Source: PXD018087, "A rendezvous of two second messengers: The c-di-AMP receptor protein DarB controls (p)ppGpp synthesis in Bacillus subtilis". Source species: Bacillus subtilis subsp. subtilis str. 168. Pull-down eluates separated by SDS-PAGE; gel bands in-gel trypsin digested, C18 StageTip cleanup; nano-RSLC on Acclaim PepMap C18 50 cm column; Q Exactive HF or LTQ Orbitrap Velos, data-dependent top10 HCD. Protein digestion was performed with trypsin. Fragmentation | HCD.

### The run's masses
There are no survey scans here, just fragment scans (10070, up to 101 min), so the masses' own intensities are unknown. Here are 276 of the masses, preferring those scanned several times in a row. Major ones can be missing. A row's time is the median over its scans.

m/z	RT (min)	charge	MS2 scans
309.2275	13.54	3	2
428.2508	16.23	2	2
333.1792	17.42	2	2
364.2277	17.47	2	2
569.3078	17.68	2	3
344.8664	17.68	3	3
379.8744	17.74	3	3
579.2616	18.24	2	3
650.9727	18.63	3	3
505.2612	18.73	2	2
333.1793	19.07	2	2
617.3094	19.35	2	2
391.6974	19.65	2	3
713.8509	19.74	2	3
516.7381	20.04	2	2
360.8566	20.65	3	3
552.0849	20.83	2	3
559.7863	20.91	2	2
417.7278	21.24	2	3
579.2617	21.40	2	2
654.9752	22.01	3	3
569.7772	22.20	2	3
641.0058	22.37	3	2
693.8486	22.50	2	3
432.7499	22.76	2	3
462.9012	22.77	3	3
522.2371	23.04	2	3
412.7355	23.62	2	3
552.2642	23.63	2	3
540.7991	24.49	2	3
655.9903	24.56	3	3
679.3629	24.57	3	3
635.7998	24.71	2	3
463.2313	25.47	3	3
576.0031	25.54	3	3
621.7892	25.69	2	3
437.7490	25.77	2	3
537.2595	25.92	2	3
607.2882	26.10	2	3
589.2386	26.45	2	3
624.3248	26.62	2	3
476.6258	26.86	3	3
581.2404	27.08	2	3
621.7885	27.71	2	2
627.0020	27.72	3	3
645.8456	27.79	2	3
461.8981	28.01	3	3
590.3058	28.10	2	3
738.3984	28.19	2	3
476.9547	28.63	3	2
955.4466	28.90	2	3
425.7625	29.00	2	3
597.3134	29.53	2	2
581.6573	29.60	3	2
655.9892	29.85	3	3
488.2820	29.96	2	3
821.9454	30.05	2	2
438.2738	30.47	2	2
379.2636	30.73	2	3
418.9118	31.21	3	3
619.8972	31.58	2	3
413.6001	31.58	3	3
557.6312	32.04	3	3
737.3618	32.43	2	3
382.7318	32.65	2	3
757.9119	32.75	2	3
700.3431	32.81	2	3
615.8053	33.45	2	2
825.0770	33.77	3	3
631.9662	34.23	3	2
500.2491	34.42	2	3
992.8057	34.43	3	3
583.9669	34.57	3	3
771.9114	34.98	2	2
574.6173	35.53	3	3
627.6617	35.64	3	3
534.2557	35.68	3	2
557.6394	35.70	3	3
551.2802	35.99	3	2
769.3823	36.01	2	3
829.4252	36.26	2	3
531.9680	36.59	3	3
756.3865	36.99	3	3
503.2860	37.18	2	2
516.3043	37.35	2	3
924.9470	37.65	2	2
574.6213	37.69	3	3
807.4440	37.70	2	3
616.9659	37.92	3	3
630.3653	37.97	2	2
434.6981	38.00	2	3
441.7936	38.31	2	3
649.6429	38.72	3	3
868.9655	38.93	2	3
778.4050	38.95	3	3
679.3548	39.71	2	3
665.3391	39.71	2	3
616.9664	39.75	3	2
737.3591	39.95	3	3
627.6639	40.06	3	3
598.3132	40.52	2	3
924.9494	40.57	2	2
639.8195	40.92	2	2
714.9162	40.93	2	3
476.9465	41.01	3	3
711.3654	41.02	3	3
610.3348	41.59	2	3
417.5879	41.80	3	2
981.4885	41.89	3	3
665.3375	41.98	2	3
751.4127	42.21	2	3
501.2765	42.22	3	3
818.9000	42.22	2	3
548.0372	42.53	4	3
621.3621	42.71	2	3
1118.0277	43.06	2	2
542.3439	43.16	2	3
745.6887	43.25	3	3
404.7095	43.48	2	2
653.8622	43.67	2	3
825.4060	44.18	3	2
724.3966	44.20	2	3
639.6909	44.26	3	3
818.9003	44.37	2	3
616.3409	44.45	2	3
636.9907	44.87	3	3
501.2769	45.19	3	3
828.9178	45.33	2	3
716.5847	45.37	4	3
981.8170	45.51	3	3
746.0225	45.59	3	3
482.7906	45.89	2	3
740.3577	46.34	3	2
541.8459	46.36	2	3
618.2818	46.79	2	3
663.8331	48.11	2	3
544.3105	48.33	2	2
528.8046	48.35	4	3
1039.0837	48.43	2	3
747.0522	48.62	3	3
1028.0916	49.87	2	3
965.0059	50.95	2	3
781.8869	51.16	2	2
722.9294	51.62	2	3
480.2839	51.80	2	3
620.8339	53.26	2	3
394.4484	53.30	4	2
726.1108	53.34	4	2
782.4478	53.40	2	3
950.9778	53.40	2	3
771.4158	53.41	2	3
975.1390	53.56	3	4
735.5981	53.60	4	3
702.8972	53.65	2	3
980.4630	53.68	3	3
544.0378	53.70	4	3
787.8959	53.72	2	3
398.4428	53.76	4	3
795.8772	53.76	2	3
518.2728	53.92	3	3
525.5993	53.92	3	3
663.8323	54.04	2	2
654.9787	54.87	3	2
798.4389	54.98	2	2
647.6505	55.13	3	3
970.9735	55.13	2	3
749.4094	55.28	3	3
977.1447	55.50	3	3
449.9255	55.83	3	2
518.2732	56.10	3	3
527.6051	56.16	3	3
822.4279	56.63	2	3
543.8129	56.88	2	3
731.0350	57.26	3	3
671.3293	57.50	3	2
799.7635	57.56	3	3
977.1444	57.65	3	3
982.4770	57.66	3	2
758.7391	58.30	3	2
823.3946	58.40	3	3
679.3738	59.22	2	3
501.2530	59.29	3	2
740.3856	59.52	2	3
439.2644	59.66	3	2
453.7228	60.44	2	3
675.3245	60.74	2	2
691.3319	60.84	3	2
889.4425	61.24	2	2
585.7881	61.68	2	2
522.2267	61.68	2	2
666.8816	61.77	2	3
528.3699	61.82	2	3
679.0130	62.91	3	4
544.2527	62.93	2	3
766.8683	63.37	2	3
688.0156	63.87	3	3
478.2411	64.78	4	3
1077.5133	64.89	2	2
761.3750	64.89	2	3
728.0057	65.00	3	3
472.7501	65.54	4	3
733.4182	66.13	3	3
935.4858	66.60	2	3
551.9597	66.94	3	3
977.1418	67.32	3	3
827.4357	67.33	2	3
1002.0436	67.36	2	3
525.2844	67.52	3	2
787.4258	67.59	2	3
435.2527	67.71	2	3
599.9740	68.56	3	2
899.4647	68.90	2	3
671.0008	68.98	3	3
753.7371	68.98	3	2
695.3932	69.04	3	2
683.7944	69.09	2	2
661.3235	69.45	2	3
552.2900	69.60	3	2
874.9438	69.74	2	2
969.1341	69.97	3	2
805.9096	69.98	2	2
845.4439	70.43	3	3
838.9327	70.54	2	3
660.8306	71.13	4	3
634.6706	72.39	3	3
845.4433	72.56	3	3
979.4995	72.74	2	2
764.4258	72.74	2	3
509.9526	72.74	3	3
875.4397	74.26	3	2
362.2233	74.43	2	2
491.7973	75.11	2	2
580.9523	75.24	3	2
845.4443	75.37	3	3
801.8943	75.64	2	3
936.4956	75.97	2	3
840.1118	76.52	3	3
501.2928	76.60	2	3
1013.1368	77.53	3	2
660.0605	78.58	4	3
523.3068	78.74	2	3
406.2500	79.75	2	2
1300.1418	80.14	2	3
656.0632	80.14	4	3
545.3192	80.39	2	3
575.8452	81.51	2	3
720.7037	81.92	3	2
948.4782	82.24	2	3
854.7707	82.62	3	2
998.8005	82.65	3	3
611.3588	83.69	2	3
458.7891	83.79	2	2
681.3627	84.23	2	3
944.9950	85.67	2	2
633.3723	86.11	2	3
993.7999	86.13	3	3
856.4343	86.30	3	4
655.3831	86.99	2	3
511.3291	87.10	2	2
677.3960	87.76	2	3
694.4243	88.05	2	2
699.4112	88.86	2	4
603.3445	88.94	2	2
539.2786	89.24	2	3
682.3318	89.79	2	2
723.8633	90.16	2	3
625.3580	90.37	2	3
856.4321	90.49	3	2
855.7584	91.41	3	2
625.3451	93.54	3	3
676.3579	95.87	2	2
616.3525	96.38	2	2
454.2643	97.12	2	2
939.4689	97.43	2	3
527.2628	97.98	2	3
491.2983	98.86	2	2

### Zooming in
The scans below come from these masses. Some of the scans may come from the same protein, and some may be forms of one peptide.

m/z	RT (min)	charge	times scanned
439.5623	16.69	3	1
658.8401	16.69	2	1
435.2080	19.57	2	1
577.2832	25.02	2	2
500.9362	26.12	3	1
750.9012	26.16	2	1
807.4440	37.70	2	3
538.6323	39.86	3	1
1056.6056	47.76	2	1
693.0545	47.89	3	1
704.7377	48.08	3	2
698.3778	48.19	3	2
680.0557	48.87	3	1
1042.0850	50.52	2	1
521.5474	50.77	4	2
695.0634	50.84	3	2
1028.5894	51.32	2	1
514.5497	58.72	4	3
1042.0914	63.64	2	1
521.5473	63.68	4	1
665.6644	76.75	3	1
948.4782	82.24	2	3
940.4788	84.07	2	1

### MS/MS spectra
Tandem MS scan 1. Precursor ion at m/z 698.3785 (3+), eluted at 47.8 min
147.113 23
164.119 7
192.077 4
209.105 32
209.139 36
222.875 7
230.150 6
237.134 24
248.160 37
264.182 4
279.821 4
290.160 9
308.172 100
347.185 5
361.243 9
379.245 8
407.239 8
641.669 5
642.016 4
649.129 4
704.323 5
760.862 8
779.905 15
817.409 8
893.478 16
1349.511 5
Peak identities:
147.113 y1
248.160 y2
361.243 y3
893.478 y16^2+
308.172 b3
407.239 b4
704.323 b13^2+
760.862 b14^2+
817.409 b15^2+
230.150 y2-18
290.160 b3-18
379.245 a4
209.105 internal-AH
209.139 internal-HV-28
237.134 internal-HV
Plausible peptides:
- VAHVQVGNNLEHALLVLTK, carrying a calcium ion in place of two protons (+37.947 Da) at an undetermined site (0.90)
From: Cyclic di-AMP receptor B (darB, O31698)

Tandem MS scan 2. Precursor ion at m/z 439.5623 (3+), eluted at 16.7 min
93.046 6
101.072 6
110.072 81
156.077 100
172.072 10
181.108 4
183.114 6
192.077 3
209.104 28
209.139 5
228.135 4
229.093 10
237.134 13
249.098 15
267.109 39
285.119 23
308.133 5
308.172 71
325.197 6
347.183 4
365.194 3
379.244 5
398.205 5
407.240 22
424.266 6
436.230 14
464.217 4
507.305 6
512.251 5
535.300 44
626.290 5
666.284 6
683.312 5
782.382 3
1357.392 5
Peak identities:
156.077 y1
285.119 y2
398.205 y3
512.251 y4
626.290 y5
683.312 y6
782.382 y7
308.172 b3
407.240 b4
535.300 b5
267.109 y2-18
666.284 y6-17
379.244 a4
507.305 a5
172.072 internal-GN
181.108 internal-AH-28
209.104 internal-AH
209.139 internal-HV-28
228.135 internal-VQ
229.093 internal-NN
237.134 internal-HV
365.194 internal-HVQ
436.230 internal-AHVQ
101.072 Q immonium
110.072 H immonium
Plausible peptides:
- VAHVQVGNNLEH (0.99)
From: Cyclic di-AMP receptor B (darB, O31698)

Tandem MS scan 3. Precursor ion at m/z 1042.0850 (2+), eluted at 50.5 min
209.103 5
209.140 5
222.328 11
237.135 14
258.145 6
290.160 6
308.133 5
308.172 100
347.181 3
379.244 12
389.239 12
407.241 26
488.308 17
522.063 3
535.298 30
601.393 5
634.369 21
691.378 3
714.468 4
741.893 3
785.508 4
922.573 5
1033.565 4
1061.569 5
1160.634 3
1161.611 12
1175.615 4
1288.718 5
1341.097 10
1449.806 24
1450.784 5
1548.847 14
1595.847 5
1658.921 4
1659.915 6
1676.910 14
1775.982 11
Compared with scan 2, this peptide measures about 766.49 Da heavier. Shared peaks include that scan's b3, b4 and b5. Moved by the same mass: that scan's y1 to 922.573 (y8 here), y6 to 1449.806 (y13 here), y7 to 1548.847 (y14 here).
Peak identities:
389.239 y3
488.308 y4
601.393 y5
714.468 y6
785.508 y7
922.573 y8
1449.806 y13
1548.847 y14
1676.910 y15
1775.982 y16
308.172 b3
407.241 b4
535.298 b5
634.369 b6
691.378 b7
1161.611 b11
741.893 b14^2+
1595.847 b15
258.145 y2-18
1658.921 y15-18
1659.915 y15-17
290.160 b3-18
379.244 a4
1033.565 precursor-17^2+
209.103 internal-AH
209.140 internal-HV-28
237.135 internal-HV
Plausible peptides:
- VAHVQVGNNLEHALLVLT(fo)K (0.90)
From: Cyclic di-AMP receptor B (darB, O31698)

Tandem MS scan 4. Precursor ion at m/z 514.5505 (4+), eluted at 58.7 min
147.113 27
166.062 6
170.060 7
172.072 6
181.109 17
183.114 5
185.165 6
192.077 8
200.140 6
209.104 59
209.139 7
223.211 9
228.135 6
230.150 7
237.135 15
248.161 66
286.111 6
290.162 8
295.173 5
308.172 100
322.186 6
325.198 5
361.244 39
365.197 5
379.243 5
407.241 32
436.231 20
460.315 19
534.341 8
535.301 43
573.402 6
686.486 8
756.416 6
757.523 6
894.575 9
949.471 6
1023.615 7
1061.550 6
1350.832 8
Against scan 3, the neutral mass is about 27.98 Da lighter. Recurring here: scan 3's b3, b4 and b5. Shifted by that mass: scan 3's y4 to 460.315, y5 to 573.402, y6 to 686.486, y7 to 757.523, y8 to 894.575.
Peak identities:
147.113 y1
248.161 y2
361.244 y3
460.315 y4
573.402 y5
686.486 y6
757.523 y7
894.575 y8
1023.615 y9
308.172 b3
407.241 b4
535.301 b5
230.150 y2-18
290.162 b3-18
379.243 a4
172.072 internal-GN
181.109 internal-AH-28
200.140 internal-VQ-28
209.104 internal-AH
209.139 internal-HV-28
228.135 internal-VQ
237.135 internal-HV
322.186 internal-HAL
365.197 internal-HVQ
436.231 internal-AHVQ
Plausible peptides:
- VAHVQVGNNLEHALLVLTK (0.99)
From: Cyclic di-AMP receptor B (darB, O31698)

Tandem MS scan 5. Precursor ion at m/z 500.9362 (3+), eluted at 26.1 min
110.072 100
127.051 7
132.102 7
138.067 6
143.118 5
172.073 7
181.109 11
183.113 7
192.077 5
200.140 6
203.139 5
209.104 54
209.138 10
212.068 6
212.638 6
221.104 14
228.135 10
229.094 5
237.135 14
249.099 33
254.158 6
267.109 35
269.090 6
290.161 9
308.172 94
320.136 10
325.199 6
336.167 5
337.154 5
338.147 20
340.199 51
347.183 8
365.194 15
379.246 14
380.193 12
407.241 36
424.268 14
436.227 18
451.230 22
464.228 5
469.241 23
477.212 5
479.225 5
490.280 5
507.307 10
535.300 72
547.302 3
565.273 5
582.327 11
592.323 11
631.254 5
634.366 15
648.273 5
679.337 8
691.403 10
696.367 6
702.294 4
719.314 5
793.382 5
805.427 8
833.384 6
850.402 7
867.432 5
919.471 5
Against scan 2, the neutral mass is about 184.12 Da heavier. Recurring here: that scan's b3, b4 and b5. Shifted by that mass: scan 2's y1 to 340.199 (y3 here), y2 to 469.241 (y4 here), y3 to 582.327 (y5 here), y4 to 696.367 (y6 here), y6 to 867.432 (y8 here).
Peak identities:
132.102 y1
203.139 y2
340.199 y3
469.241 y4
582.327 y5
696.367 y6
867.432 y8
308.172 b3
407.241 b4
535.300 b5
634.366 b6
805.427 b8
919.471 b9
451.230 y4-18
679.337 y6-17
793.382 y7-17
850.402 y8-17
290.161 b3-18
143.118 a2
379.246 a4
507.307 a5
172.073 internal-GN
181.109 internal-AH-28
200.140 internal-VQ-28
209.104 internal-AH
209.138 internal-HV-28
228.135 internal-VQ
229.094 internal-NN
237.135 internal-HV
249.099 internal-EH-18
267.109 internal-EH
320.136 internal-EHA-18
338.147 internal-EHA
365.194 internal-HVQ
380.193 internal-LEH
110.072 H immonium
Plausible peptides:
- VAHVQVGNNLEHAL (0.99)
From: Cyclic di-AMP receptor B (darB, O31698)

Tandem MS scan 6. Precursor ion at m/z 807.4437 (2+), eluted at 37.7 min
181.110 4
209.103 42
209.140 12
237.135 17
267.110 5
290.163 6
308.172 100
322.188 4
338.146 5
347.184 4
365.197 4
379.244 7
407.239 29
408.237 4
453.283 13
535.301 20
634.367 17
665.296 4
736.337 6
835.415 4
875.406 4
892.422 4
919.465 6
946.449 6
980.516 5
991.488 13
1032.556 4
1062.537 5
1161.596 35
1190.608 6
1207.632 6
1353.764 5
Against scan 5, this peptide measures about 113.09 Da heavier. Shared peaks include that scan's b3, b4, b5, b6 and b9. Shifted by that mass: scan 5's y3 to 453.283 (y4 here), y8 to 980.516 (y9 here).
Peak identities:
453.283 y4
980.516 y9
1207.632 y11
308.172 b3
407.239 b4
535.301 b5
634.367 b6
919.465 b9
1032.556 b10
1161.596 b11
1062.537 y10-17
1190.608 y11-17
290.163 b3-18
379.244 a4
181.110 internal-AH-28
209.103 internal-AH
209.140 internal-HV-28
237.135 internal-HV
267.110 internal-EH
322.188 internal-HAL
338.146 internal-EHA
Plausible peptides:
- VAHVQVGNNLEHALL (0.99)
From: Cyclic di-AMP receptor B (darB, O31698)

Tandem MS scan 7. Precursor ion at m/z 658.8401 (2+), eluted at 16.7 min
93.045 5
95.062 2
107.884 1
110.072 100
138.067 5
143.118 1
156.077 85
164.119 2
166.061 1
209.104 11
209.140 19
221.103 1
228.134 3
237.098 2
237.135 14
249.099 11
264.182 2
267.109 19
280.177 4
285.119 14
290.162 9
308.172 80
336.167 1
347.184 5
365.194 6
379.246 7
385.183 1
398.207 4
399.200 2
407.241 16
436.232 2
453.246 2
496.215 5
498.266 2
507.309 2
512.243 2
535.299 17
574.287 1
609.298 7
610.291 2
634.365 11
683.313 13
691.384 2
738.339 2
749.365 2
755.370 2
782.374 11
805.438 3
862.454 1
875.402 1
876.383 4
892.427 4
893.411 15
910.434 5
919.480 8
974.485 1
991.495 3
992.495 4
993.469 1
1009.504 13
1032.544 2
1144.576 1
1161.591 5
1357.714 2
The same neutral mass as scan 2, in a different charge state and at about the same time. Shared peaks include that scan's b4, b5, y1, y2, y3, y4, y6 and y7.
Peak identities:
156.077 y1
285.119 y2
398.207 y3
512.243 y4
683.313 y6
782.374 y7
910.434 y8
1009.504 y9
609.298 y11^2+
308.172 b3
407.241 b4
535.299 b5
634.365 b6
691.384 b7
805.438 b8
919.480 b9
1032.544 b10
1161.591 b11
138.067 y1-18
267.109 y2-18
892.427 y8-18
893.411 y8-17
991.495 y9-18
992.495 y9-17
290.162 b3-18
1144.576 b11-17
143.118 a2
280.177 a3
379.246 a4
209.104 internal-AH
209.140 internal-HV-28
228.134 internal-VQ
237.135 internal-HV
365.194 internal-HVQ
385.183 internal-VGNN
399.200 internal-QVGN
436.232 internal-AHVQ
110.072 H immonium
Plausible peptides:
- VAHVQVGNNLEH (0.99)
From: Cyclic di-AMP receptor B (darB, O31698)

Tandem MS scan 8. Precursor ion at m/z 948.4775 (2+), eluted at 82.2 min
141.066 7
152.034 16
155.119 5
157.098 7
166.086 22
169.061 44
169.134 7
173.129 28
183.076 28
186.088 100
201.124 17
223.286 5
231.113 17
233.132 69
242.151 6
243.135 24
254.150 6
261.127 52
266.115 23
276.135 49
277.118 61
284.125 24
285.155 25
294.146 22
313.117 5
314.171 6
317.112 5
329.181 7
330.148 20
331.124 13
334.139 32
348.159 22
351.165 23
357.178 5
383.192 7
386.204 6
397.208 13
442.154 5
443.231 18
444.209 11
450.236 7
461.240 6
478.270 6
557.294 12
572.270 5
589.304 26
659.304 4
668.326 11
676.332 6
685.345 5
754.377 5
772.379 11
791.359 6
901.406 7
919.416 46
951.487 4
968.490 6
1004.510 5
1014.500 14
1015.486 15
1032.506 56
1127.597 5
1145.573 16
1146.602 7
Peak identities:
166.086 y1
294.146 y2
351.165 y3
450.236 y4
261.127 b2
348.159 b3
461.240 b4
589.304 b5
676.332 b6
791.359 b7
919.416 b8
1032.506 b9
1145.573 b10
276.135 y2-18
277.118 y2-17
334.139 y3-17
330.148 b3-18
443.231 b4-18
572.270 b5-17
659.304 b6-17
901.406 b8-18
1014.500 b9-18
1015.486 b9-17
1127.597 b10-18
233.132 a2
1004.510 a9
157.098 internal-VG
173.129 internal-IS-28
186.088 internal-GQ
201.124 internal-IS
242.151 internal-LQ
243.135 internal-LE
285.155 internal-VGQ
313.117 internal-QSD-18
314.171 internal-LEA
329.181 internal-SLQ
331.124 internal-QSD
357.178 internal-DQL
386.204 internal-TVGQ
444.209 internal-LQSD
Plausible peptides:
- M(ox)ISLQSDQLLEATVGQF (0.99)
From: Cyclic di-AMP receptor B (darB, O31698)

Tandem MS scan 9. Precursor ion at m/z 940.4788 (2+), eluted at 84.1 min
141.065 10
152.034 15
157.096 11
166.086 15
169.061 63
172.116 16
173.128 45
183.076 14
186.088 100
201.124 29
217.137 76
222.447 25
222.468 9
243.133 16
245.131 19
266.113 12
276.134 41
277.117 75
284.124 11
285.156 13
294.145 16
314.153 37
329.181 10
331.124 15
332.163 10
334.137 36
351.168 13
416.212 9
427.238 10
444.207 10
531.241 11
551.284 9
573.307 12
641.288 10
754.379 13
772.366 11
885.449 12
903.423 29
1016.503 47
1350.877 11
Compared with scan 8, the neutral mass is about 16.00 Da lighter. Shared peaks include that scan's y1, y2 and y3. Shifted by that mass: that scan's b2 to 245.131, b3 to 332.163, b5 to 573.307, b8 to 903.423, b9 to 1016.503.
Peak identities:
166.086 y1
294.145 y2
351.168 y3
551.284 y5
245.131 b2
332.163 b3
573.307 b5
903.423 b8
1016.503 b9
276.134 y2-18
277.117 y2-17
334.137 y3-17
314.153 b3-18
427.238 b4-18
217.137 a2
157.096 internal-VG
173.128 internal-IS-28
186.088 internal-GQ
201.124 internal-IS
243.133 internal-LE
285.156 internal-VGQ
329.181 internal-SLQ
331.124 internal-QSD
416.212 internal-SLQS
444.207 internal-LQSD
Plausible peptides:
- MISLQSDQLLEATVGQF (0.99)
From: Cyclic di-AMP receptor B (darB, O31698)

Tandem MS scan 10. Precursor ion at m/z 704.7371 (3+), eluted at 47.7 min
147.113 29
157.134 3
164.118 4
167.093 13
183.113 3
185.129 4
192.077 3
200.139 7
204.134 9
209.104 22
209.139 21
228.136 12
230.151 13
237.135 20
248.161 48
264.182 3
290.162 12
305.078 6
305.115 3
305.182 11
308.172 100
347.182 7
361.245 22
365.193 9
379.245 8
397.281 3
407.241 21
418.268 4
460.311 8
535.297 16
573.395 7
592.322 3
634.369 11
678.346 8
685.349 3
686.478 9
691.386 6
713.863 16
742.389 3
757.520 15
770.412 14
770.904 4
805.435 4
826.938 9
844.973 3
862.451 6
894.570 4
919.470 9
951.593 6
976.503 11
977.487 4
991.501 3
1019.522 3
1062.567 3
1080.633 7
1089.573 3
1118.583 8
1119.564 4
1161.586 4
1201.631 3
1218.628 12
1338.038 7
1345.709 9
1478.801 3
Compared with scan 4, this peptide measures about 57.02 Da heavier. The peaks in common include that scan's b5, y1, y2, y3, y4, y5, y6 and y7. Moved by the same mass: that scan's y8 to 951.593, y9 to 1080.633.
Peak identities:
147.113 y1
248.161 y2
361.245 y3
460.311 y4
573.395 y5
686.478 y6
757.520 y7
951.593 y8
1080.633 y9
308.172 b3
407.241 b4
535.297 b5
634.369 b6
691.386 b7
805.435 b8
919.470 b9
1161.586 b11
678.346 b12^2+
713.863 b13^2+
770.412 b14^2+
826.938 b15^2+
230.151 y2-18
844.973 y15-17^2+
290.162 b3-18
379.245 a4
157.134 internal-AL-28
185.129 internal-AL
200.139 internal-VQ-28
209.104 internal-AH
209.139 internal-HV-28
228.136 internal-VQ
237.135 internal-HV
365.193 internal-HVQ
397.281 internal-ALLV
Plausible peptides:
- VAHVQVGNNLEH(cam)ALLVLTK (0.70)
- other (0.30)
From: Cyclic di-AMP receptor B (darB, O31698), if the peptide is right

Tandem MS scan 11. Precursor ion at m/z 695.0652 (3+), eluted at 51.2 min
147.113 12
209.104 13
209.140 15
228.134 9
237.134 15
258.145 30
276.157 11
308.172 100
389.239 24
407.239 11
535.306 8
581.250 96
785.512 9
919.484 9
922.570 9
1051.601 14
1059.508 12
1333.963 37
Same neutral mass as scan 3, in a different charge state. Recurring here: scan 3's b3, b4, b5, y3, y7 and y8.
Peak identities:
147.113 y1
276.157 y2
389.239 y3
785.512 y7
922.570 y8
1051.601 y9
308.172 b3
407.239 b4
535.306 b5
919.484 b9
258.145 y2-18
209.104 internal-AH
209.140 internal-HV-28
228.134 internal-VQ
237.134 internal-HV
Plausible peptides:
- VAHVQVGNNLEHALLVLT(fo)K (0.90)
From: Cyclic di-AMP receptor B (darB, O31698)

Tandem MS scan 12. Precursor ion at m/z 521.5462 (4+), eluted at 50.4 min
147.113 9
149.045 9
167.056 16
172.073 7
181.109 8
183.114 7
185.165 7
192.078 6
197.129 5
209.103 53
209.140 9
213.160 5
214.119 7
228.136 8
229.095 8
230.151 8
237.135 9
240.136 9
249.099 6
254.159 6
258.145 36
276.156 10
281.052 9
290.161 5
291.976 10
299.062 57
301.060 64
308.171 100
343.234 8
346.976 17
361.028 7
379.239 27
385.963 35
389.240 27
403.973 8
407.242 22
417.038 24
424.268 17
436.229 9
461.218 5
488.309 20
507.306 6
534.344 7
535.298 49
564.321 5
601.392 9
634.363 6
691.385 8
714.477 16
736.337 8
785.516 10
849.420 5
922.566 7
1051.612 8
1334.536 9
Same neutral mass as scan 3, in a different charge state and at about the same time. The peaks in common include that scan's b6, b7, y3, y4, y5, y6, y7 and y8.
Peak identities:
147.113 y1
276.156 y2
389.240 y3
488.309 y4
601.392 y5
714.477 y6
785.516 y7
922.566 y8
1051.612 y9
308.171 b3
407.242 b4
535.298 b5
634.363 b6
691.385 b7
258.145 y2-18
290.161 b3-18
507.306 a5
436.229 internal-AHVQ
Plausible peptides:
- VAHVQVGNNLEHALLVLT(fo)K (0.90)
From: Cyclic di-AMP receptor B (darB, O31698)

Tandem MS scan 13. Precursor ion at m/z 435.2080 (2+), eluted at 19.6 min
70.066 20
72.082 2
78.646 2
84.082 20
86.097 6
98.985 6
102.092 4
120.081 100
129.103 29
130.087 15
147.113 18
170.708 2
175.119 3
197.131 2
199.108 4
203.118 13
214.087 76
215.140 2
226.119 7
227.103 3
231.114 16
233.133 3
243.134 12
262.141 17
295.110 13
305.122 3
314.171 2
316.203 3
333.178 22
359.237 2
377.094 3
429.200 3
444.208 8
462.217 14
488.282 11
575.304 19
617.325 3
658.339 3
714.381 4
Peak identities:
147.113 y1
262.141 y2
333.178 y3
462.217 y4
575.304 y5
295.110 b2
129.103 y1-18
130.087 y1-17
444.208 y4-18
658.339 y6-64
231.114 b2-64
215.140 internal-IE-28
243.134 internal-IE
314.171 internal-IEA
429.200 internal-IEAD
84.082 K-17 immonium
86.097 L/I immonium
120.081 F immonium
Plausible peptides:
- FM(ox)IEADK (0.99)
From: Cyclic di-AMP receptor B (darB, O31698)

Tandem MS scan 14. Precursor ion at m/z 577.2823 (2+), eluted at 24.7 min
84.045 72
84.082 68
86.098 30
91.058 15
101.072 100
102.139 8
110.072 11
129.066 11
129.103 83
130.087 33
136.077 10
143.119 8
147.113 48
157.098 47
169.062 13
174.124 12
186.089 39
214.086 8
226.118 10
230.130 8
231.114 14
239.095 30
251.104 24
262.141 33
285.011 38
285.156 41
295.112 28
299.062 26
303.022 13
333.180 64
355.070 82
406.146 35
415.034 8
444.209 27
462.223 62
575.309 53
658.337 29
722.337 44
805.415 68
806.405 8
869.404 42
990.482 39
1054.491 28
Compared with scan 13, the neutral mass is about 284.15 Da heavier. Recurring here: that scan's y1, y2, y3, y4 and y5.
Peak identities:
147.113 y1
262.141 y2
333.180 y3
462.223 y4
575.309 y5
722.337 y6
869.404 y7
1054.491 y9
157.098 b2
285.156 b3
130.087 y1-17
444.209 y4-18
805.415 y7-64
129.103 a2
186.089 internal-GQ
295.112 internal-FM(ox)
84.045 E-18 immonium
84.082 K-17 immonium
86.098 L/I immonium
101.072 Q immonium
Plausible peptides:
- VGQFM(ox)IEADK (0.99)
From: Cyclic di-AMP receptor B (darB, O31698)

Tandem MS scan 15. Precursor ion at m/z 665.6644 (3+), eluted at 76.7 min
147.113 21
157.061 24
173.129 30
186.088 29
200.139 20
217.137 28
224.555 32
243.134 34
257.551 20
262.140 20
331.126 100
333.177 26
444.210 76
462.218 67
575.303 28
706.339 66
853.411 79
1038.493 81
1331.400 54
Compared with scan 14, this peptide measures about 841.42 Da heavier. The peaks in common include that scan's y1, y2, y3, y4 and y5.
Peak identities:
147.113 y1
262.140 y2
333.177 y3
462.218 y4
575.303 y5
706.339 y6
853.411 y7
1038.493 y9
331.126 b3
444.210 b4
186.088 internal-GQ
243.134 internal-LE
Plausible peptides:
- SDQLLEATVGQFMIEADK (0.99)
From: Cyclic di-AMP receptor B (darB, O31698)

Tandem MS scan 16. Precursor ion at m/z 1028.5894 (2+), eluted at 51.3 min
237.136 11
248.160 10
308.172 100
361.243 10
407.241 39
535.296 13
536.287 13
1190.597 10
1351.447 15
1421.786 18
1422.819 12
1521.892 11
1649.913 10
Peak identities:
248.160 y2
361.243 y3
1421.786 y13
308.172 b3
407.241 b4
535.296 b5
237.136 internal-HV
Plausible peptides:
- VAHVQVGNNLEHALLVLTK via the M+1 peak (0.25)
- VAHVQVGN(deam)NLEHALLVLTK (0.25)
- VAHVQVGNN(deam)LEHALLVLTK (0.20)
- VAHVQ(deam)VGNNLEHALLVLTK (0.10)
- other (0.20)
From: Cyclic di-AMP receptor B (darB, O31698)

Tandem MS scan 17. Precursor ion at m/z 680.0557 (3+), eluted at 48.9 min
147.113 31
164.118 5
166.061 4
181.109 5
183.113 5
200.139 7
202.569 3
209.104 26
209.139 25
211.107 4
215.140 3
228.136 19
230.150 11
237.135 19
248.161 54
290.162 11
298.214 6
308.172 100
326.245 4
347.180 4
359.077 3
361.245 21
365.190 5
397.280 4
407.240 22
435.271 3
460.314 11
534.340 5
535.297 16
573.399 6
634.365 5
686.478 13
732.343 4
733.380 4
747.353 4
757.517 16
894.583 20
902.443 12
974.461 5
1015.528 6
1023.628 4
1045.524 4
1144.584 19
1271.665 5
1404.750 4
Peak identities:
147.113 y1
248.161 y2
361.245 y3
460.314 y4
573.399 y5
686.478 y6
757.517 y7
894.583 y8
1023.628 y9
308.172 b3
407.240 b4
535.297 b5
634.365 b6
902.443 b9
1015.528 b10
1144.584 b11
733.380 b14^2+
230.150 y2-18
290.162 b3-18
181.109 internal-AH-28
200.139 internal-VQ-28
209.104 internal-AH
209.139 internal-HV-28
215.140 internal-LT
228.136 internal-VQ
237.135 internal-HV
298.214 internal-ALL
326.245 internal-LLV
397.280 internal-ALLV
435.271 internal-HALL
Plausible peptides:
- VAHVQVGN(-nh3)NLEHALLVLTK (0.35)
- VAHVQVGNN(-nh3)LEHALLVLTK (0.35)
- other (0.30)
From: Cyclic di-AMP receptor B (darB, O31698), if the peptide is right

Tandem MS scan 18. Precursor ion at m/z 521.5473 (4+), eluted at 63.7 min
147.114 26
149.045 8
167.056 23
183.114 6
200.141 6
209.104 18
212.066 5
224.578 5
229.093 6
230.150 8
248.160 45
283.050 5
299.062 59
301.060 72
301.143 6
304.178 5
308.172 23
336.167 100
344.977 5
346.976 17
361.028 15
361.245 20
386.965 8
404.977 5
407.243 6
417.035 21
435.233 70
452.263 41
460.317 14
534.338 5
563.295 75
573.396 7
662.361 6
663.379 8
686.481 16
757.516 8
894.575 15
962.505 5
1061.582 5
Relative to scan 4, the neutral mass is about 27.99 Da heavier. Recurring here: scan 4's y1, y2, y3, y4, y5, y6, y7 and y8. Moved by the same mass: that scan's b3 to 336.167, b4 to 435.233, b5 to 563.295.
Peak identities:
147.114 y1
248.160 y2
361.245 y3
460.317 y4
573.396 y5
686.481 y6
757.516 y7
894.575 y8
336.167 b3
435.233 b4
563.295 b5
662.361 b6
230.150 y2-18
308.172 a3
407.243 a4
209.104 internal-AH
229.093 internal-NN
Plausible peptides:
- (fo)-VAHVQVGNNLEHALLVLTK (0.90)
From: Cyclic di-AMP receptor B (darB, O31698)

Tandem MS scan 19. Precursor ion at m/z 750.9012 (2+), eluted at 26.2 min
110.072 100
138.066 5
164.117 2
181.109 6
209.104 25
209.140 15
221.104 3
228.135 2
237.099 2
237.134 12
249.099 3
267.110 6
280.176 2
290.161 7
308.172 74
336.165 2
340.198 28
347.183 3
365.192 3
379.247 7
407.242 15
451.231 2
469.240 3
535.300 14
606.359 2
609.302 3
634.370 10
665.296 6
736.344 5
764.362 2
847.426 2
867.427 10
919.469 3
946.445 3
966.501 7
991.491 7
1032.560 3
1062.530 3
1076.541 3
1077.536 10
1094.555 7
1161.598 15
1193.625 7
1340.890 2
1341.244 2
Same neutral mass as scan 5, in a different charge state and at about the same time. Recurring here: that scan's b3, b4, b5, b6, b9, y3, y4 and y8.
Peak identities:
340.198 y3
469.240 y4
867.427 y8
966.501 y9
1094.555 y10
1193.625 y11
308.172 b3
407.242 b4
535.300 b5
634.370 b6
919.469 b9
1032.560 b10
1161.598 b11
451.231 y4-18
1076.541 y10-18
1077.536 y10-17
290.161 b3-18
280.176 a3
379.247 a4
181.109 internal-AH-28
209.104 internal-AH
209.140 internal-HV-28
228.135 internal-VQ
237.134 internal-HV
249.099 internal-EH-18
267.110 internal-EH
365.192 internal-HVQ
110.072 H immonium
Plausible peptides:
- VAHVQVGNNLEHAL (0.99)
From: Cyclic di-AMP receptor B (darB, O31698)

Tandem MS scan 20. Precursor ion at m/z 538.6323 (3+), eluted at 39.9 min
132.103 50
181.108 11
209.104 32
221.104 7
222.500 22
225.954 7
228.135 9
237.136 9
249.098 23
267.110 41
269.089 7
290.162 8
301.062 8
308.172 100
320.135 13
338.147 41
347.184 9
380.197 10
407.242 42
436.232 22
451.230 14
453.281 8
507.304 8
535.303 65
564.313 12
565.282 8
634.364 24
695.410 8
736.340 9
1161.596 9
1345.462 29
Same neutral mass as scan 6, in a different charge state, but 2 min later. Recurring here: that scan's b3, b4, b5, b6, b11 and y4.
Peak identities:
132.103 y1
453.281 y4
695.410 y6
308.172 b3
407.242 b4
535.303 b5
634.364 b6
1161.596 b11
564.313 y5-18
290.162 b3-18
451.230 b9-18^2+
507.304 a5
181.108 internal-AH-28
209.104 internal-AH
228.135 internal-VQ
237.136 internal-HV
249.098 internal-EH-18
267.110 internal-EH
320.135 internal-EHA-18
338.147 internal-EHA
380.197 internal-LEH
436.232 internal-AHVQ
Plausible peptides:
- VAHVQVGNNLEHALL (0.99)
From: Cyclic di-AMP receptor B (darB, O31698)

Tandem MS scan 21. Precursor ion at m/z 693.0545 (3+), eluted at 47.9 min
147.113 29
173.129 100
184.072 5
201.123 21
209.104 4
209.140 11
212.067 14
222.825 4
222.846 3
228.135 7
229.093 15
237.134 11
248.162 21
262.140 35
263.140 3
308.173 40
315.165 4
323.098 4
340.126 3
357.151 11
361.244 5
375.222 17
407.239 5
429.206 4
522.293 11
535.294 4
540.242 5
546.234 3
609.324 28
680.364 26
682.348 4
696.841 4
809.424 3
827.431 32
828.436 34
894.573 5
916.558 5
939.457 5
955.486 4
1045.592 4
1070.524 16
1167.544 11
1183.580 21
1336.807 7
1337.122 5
Compared with scan 4, this peptide measures about 21.97 Da heavier. Recurring here: scan 4's b3, b4, b5, y1, y2, y3 and y8. Moved by the same mass: scan 4's y9 to 1045.592.
Peak identities:
147.113 y1
248.162 y2
361.244 y3
894.573 y8
1045.592 y9
308.173 b3
407.239 b4
535.294 b5
1183.580 b11
809.424 b15^2+
Plausible peptides:
- VAHVQVGNNLEHALLVLTK and a sodium ion in place of a proton (+21.982 Da), position not fixed by the fragments (0.90)
From: Cyclic di-AMP receptor B (darB, O31698)

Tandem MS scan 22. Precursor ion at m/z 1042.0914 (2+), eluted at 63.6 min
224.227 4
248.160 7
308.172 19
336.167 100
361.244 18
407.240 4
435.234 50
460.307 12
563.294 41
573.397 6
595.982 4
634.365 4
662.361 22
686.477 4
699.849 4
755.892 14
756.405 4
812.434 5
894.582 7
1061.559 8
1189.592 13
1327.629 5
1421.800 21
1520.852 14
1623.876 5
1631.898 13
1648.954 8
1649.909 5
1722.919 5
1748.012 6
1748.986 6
Same neutral mass as scan 18, in a different charge state and at about the same time. Recurring here: that scan's b5, b6, y2, y3, y4, y5, y6 and y8.
Peak identities:
248.160 y2
361.244 y3
460.307 y4
573.397 y5
686.477 y6
894.582 y8
1421.800 y13
1520.852 y14
1648.954 y15
1748.012 y16
336.167 b3
435.234 b4
563.294 b5
662.361 b6
1189.592 b11
755.892 b14^2+
1623.876 b15
812.434 b15^2+
1722.919 b16
1631.898 y15-17
308.172 a3
407.240 a4
634.365 a6
Plausible peptides:
- (fo)-VAHVQVGNNLEHALLVLTK (0.90)
From: Cyclic di-AMP receptor B (darB, O31698)

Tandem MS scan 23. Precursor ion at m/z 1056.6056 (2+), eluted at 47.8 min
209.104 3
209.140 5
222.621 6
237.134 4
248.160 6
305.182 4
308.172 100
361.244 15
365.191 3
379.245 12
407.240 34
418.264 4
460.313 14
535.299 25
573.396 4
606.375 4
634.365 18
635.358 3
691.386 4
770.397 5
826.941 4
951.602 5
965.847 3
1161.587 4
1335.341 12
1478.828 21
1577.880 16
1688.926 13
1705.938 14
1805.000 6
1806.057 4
Relative to scan 4, the neutral mass is about 57.02 Da heavier. Recurring here: scan 4's b3, b4, b5, y2, y3, y4 and y5. Moved by the same mass: that scan's y8 to 951.602.
Peak identities:
248.160 y2
361.244 y3
460.313 y4
573.396 y5
951.602 y8
1478.828 y13
1577.880 y14
1705.938 y15
1805.000 y16
308.172 b3
407.240 b4
535.299 b5
634.365 b6
691.386 b7
1161.587 b11
770.397 b14^2+
826.941 b15^2+
1688.926 y15-17
379.245 a4
606.375 a6
209.104 internal-AH
209.140 internal-HV-28
237.134 internal-HV
365.191 internal-HVQ
Plausible peptides:
- VAHVQVGNNLEH(cam)ALLVLTK (0.70)
- other (0.30)
From: Cyclic di-AMP receptor B (darB, O31698), if the peptide is right

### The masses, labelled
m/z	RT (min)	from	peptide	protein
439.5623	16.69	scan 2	VAHVQVGNNLEH	darB
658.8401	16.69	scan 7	VAHVQVGNNLEH	darB
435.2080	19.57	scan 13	FM(ox)IEADK	darB
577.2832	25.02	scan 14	VGQFM(ox)IEADK	darB
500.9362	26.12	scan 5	VAHVQVGNNLEHAL	darB
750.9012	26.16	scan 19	VAHVQVGNNLEHAL	darB
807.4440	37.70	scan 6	VAHVQVGNNLEHALL	darB
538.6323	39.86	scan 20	VAHVQVGNNLEHALL	darB
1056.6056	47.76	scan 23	VAHVQVGNNLEH(cam)ALLVLTK (uncertain)	darB, if the peptide is right
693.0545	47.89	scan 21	VAHVQVGNNLEHALLVLTK with a sodium ion in place of a proton (+21.982 Da); the site is not settled	darB
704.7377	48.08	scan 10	VAHVQVGNNLEH(cam)ALLVLTK (uncertain)	darB, if the peptide is right
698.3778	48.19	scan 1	VAHVQVGNNLEHALLVLTK with a calcium ion in place of two protons (+37.947 Da); the site is not settled	darB
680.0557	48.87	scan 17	VAHVQVGN(-nh3)NLEHALLVLTK (only a guess)	darB, if the peptide is right
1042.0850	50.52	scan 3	VAHVQVGNNLEHALLVLT(fo)K	darB
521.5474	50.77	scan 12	VAHVQVGNNLEHALLVLT(fo)K	darB
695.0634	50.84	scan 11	VAHVQVGNNLEHALLVLT(fo)K	darB
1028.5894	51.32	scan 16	VAHVQVGNNLEHALLVLTK via the M+1 peak (modification uncertain)	darB
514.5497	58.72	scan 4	VAHVQVGNNLEHALLVLTK	darB
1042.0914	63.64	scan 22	(fo)-VAHVQVGNNLEHALLVLTK	darB
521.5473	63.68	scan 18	(fo)-VAHVQVGNNLEHALLVLTK	darB
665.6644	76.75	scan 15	SDQLLEATVGQFMIEADK	darB
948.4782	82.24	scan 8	M(ox)ISLQSDQLLEATVGQF	darB
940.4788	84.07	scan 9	MISLQSDQLLEATVGQF	darB

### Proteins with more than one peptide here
- Scans 1, 2, 3, 4, 5, 6, 7, 8, 9, 11, 12, 13, 14, 15, 16, 18, 19, 20, 21 and 22: 8 peptides of Cyclic di-AMP receptor B (darB, O31698). These scans cover residues 1-42 of its 147 residues. Scans 10, 17 and 23 may belong here too.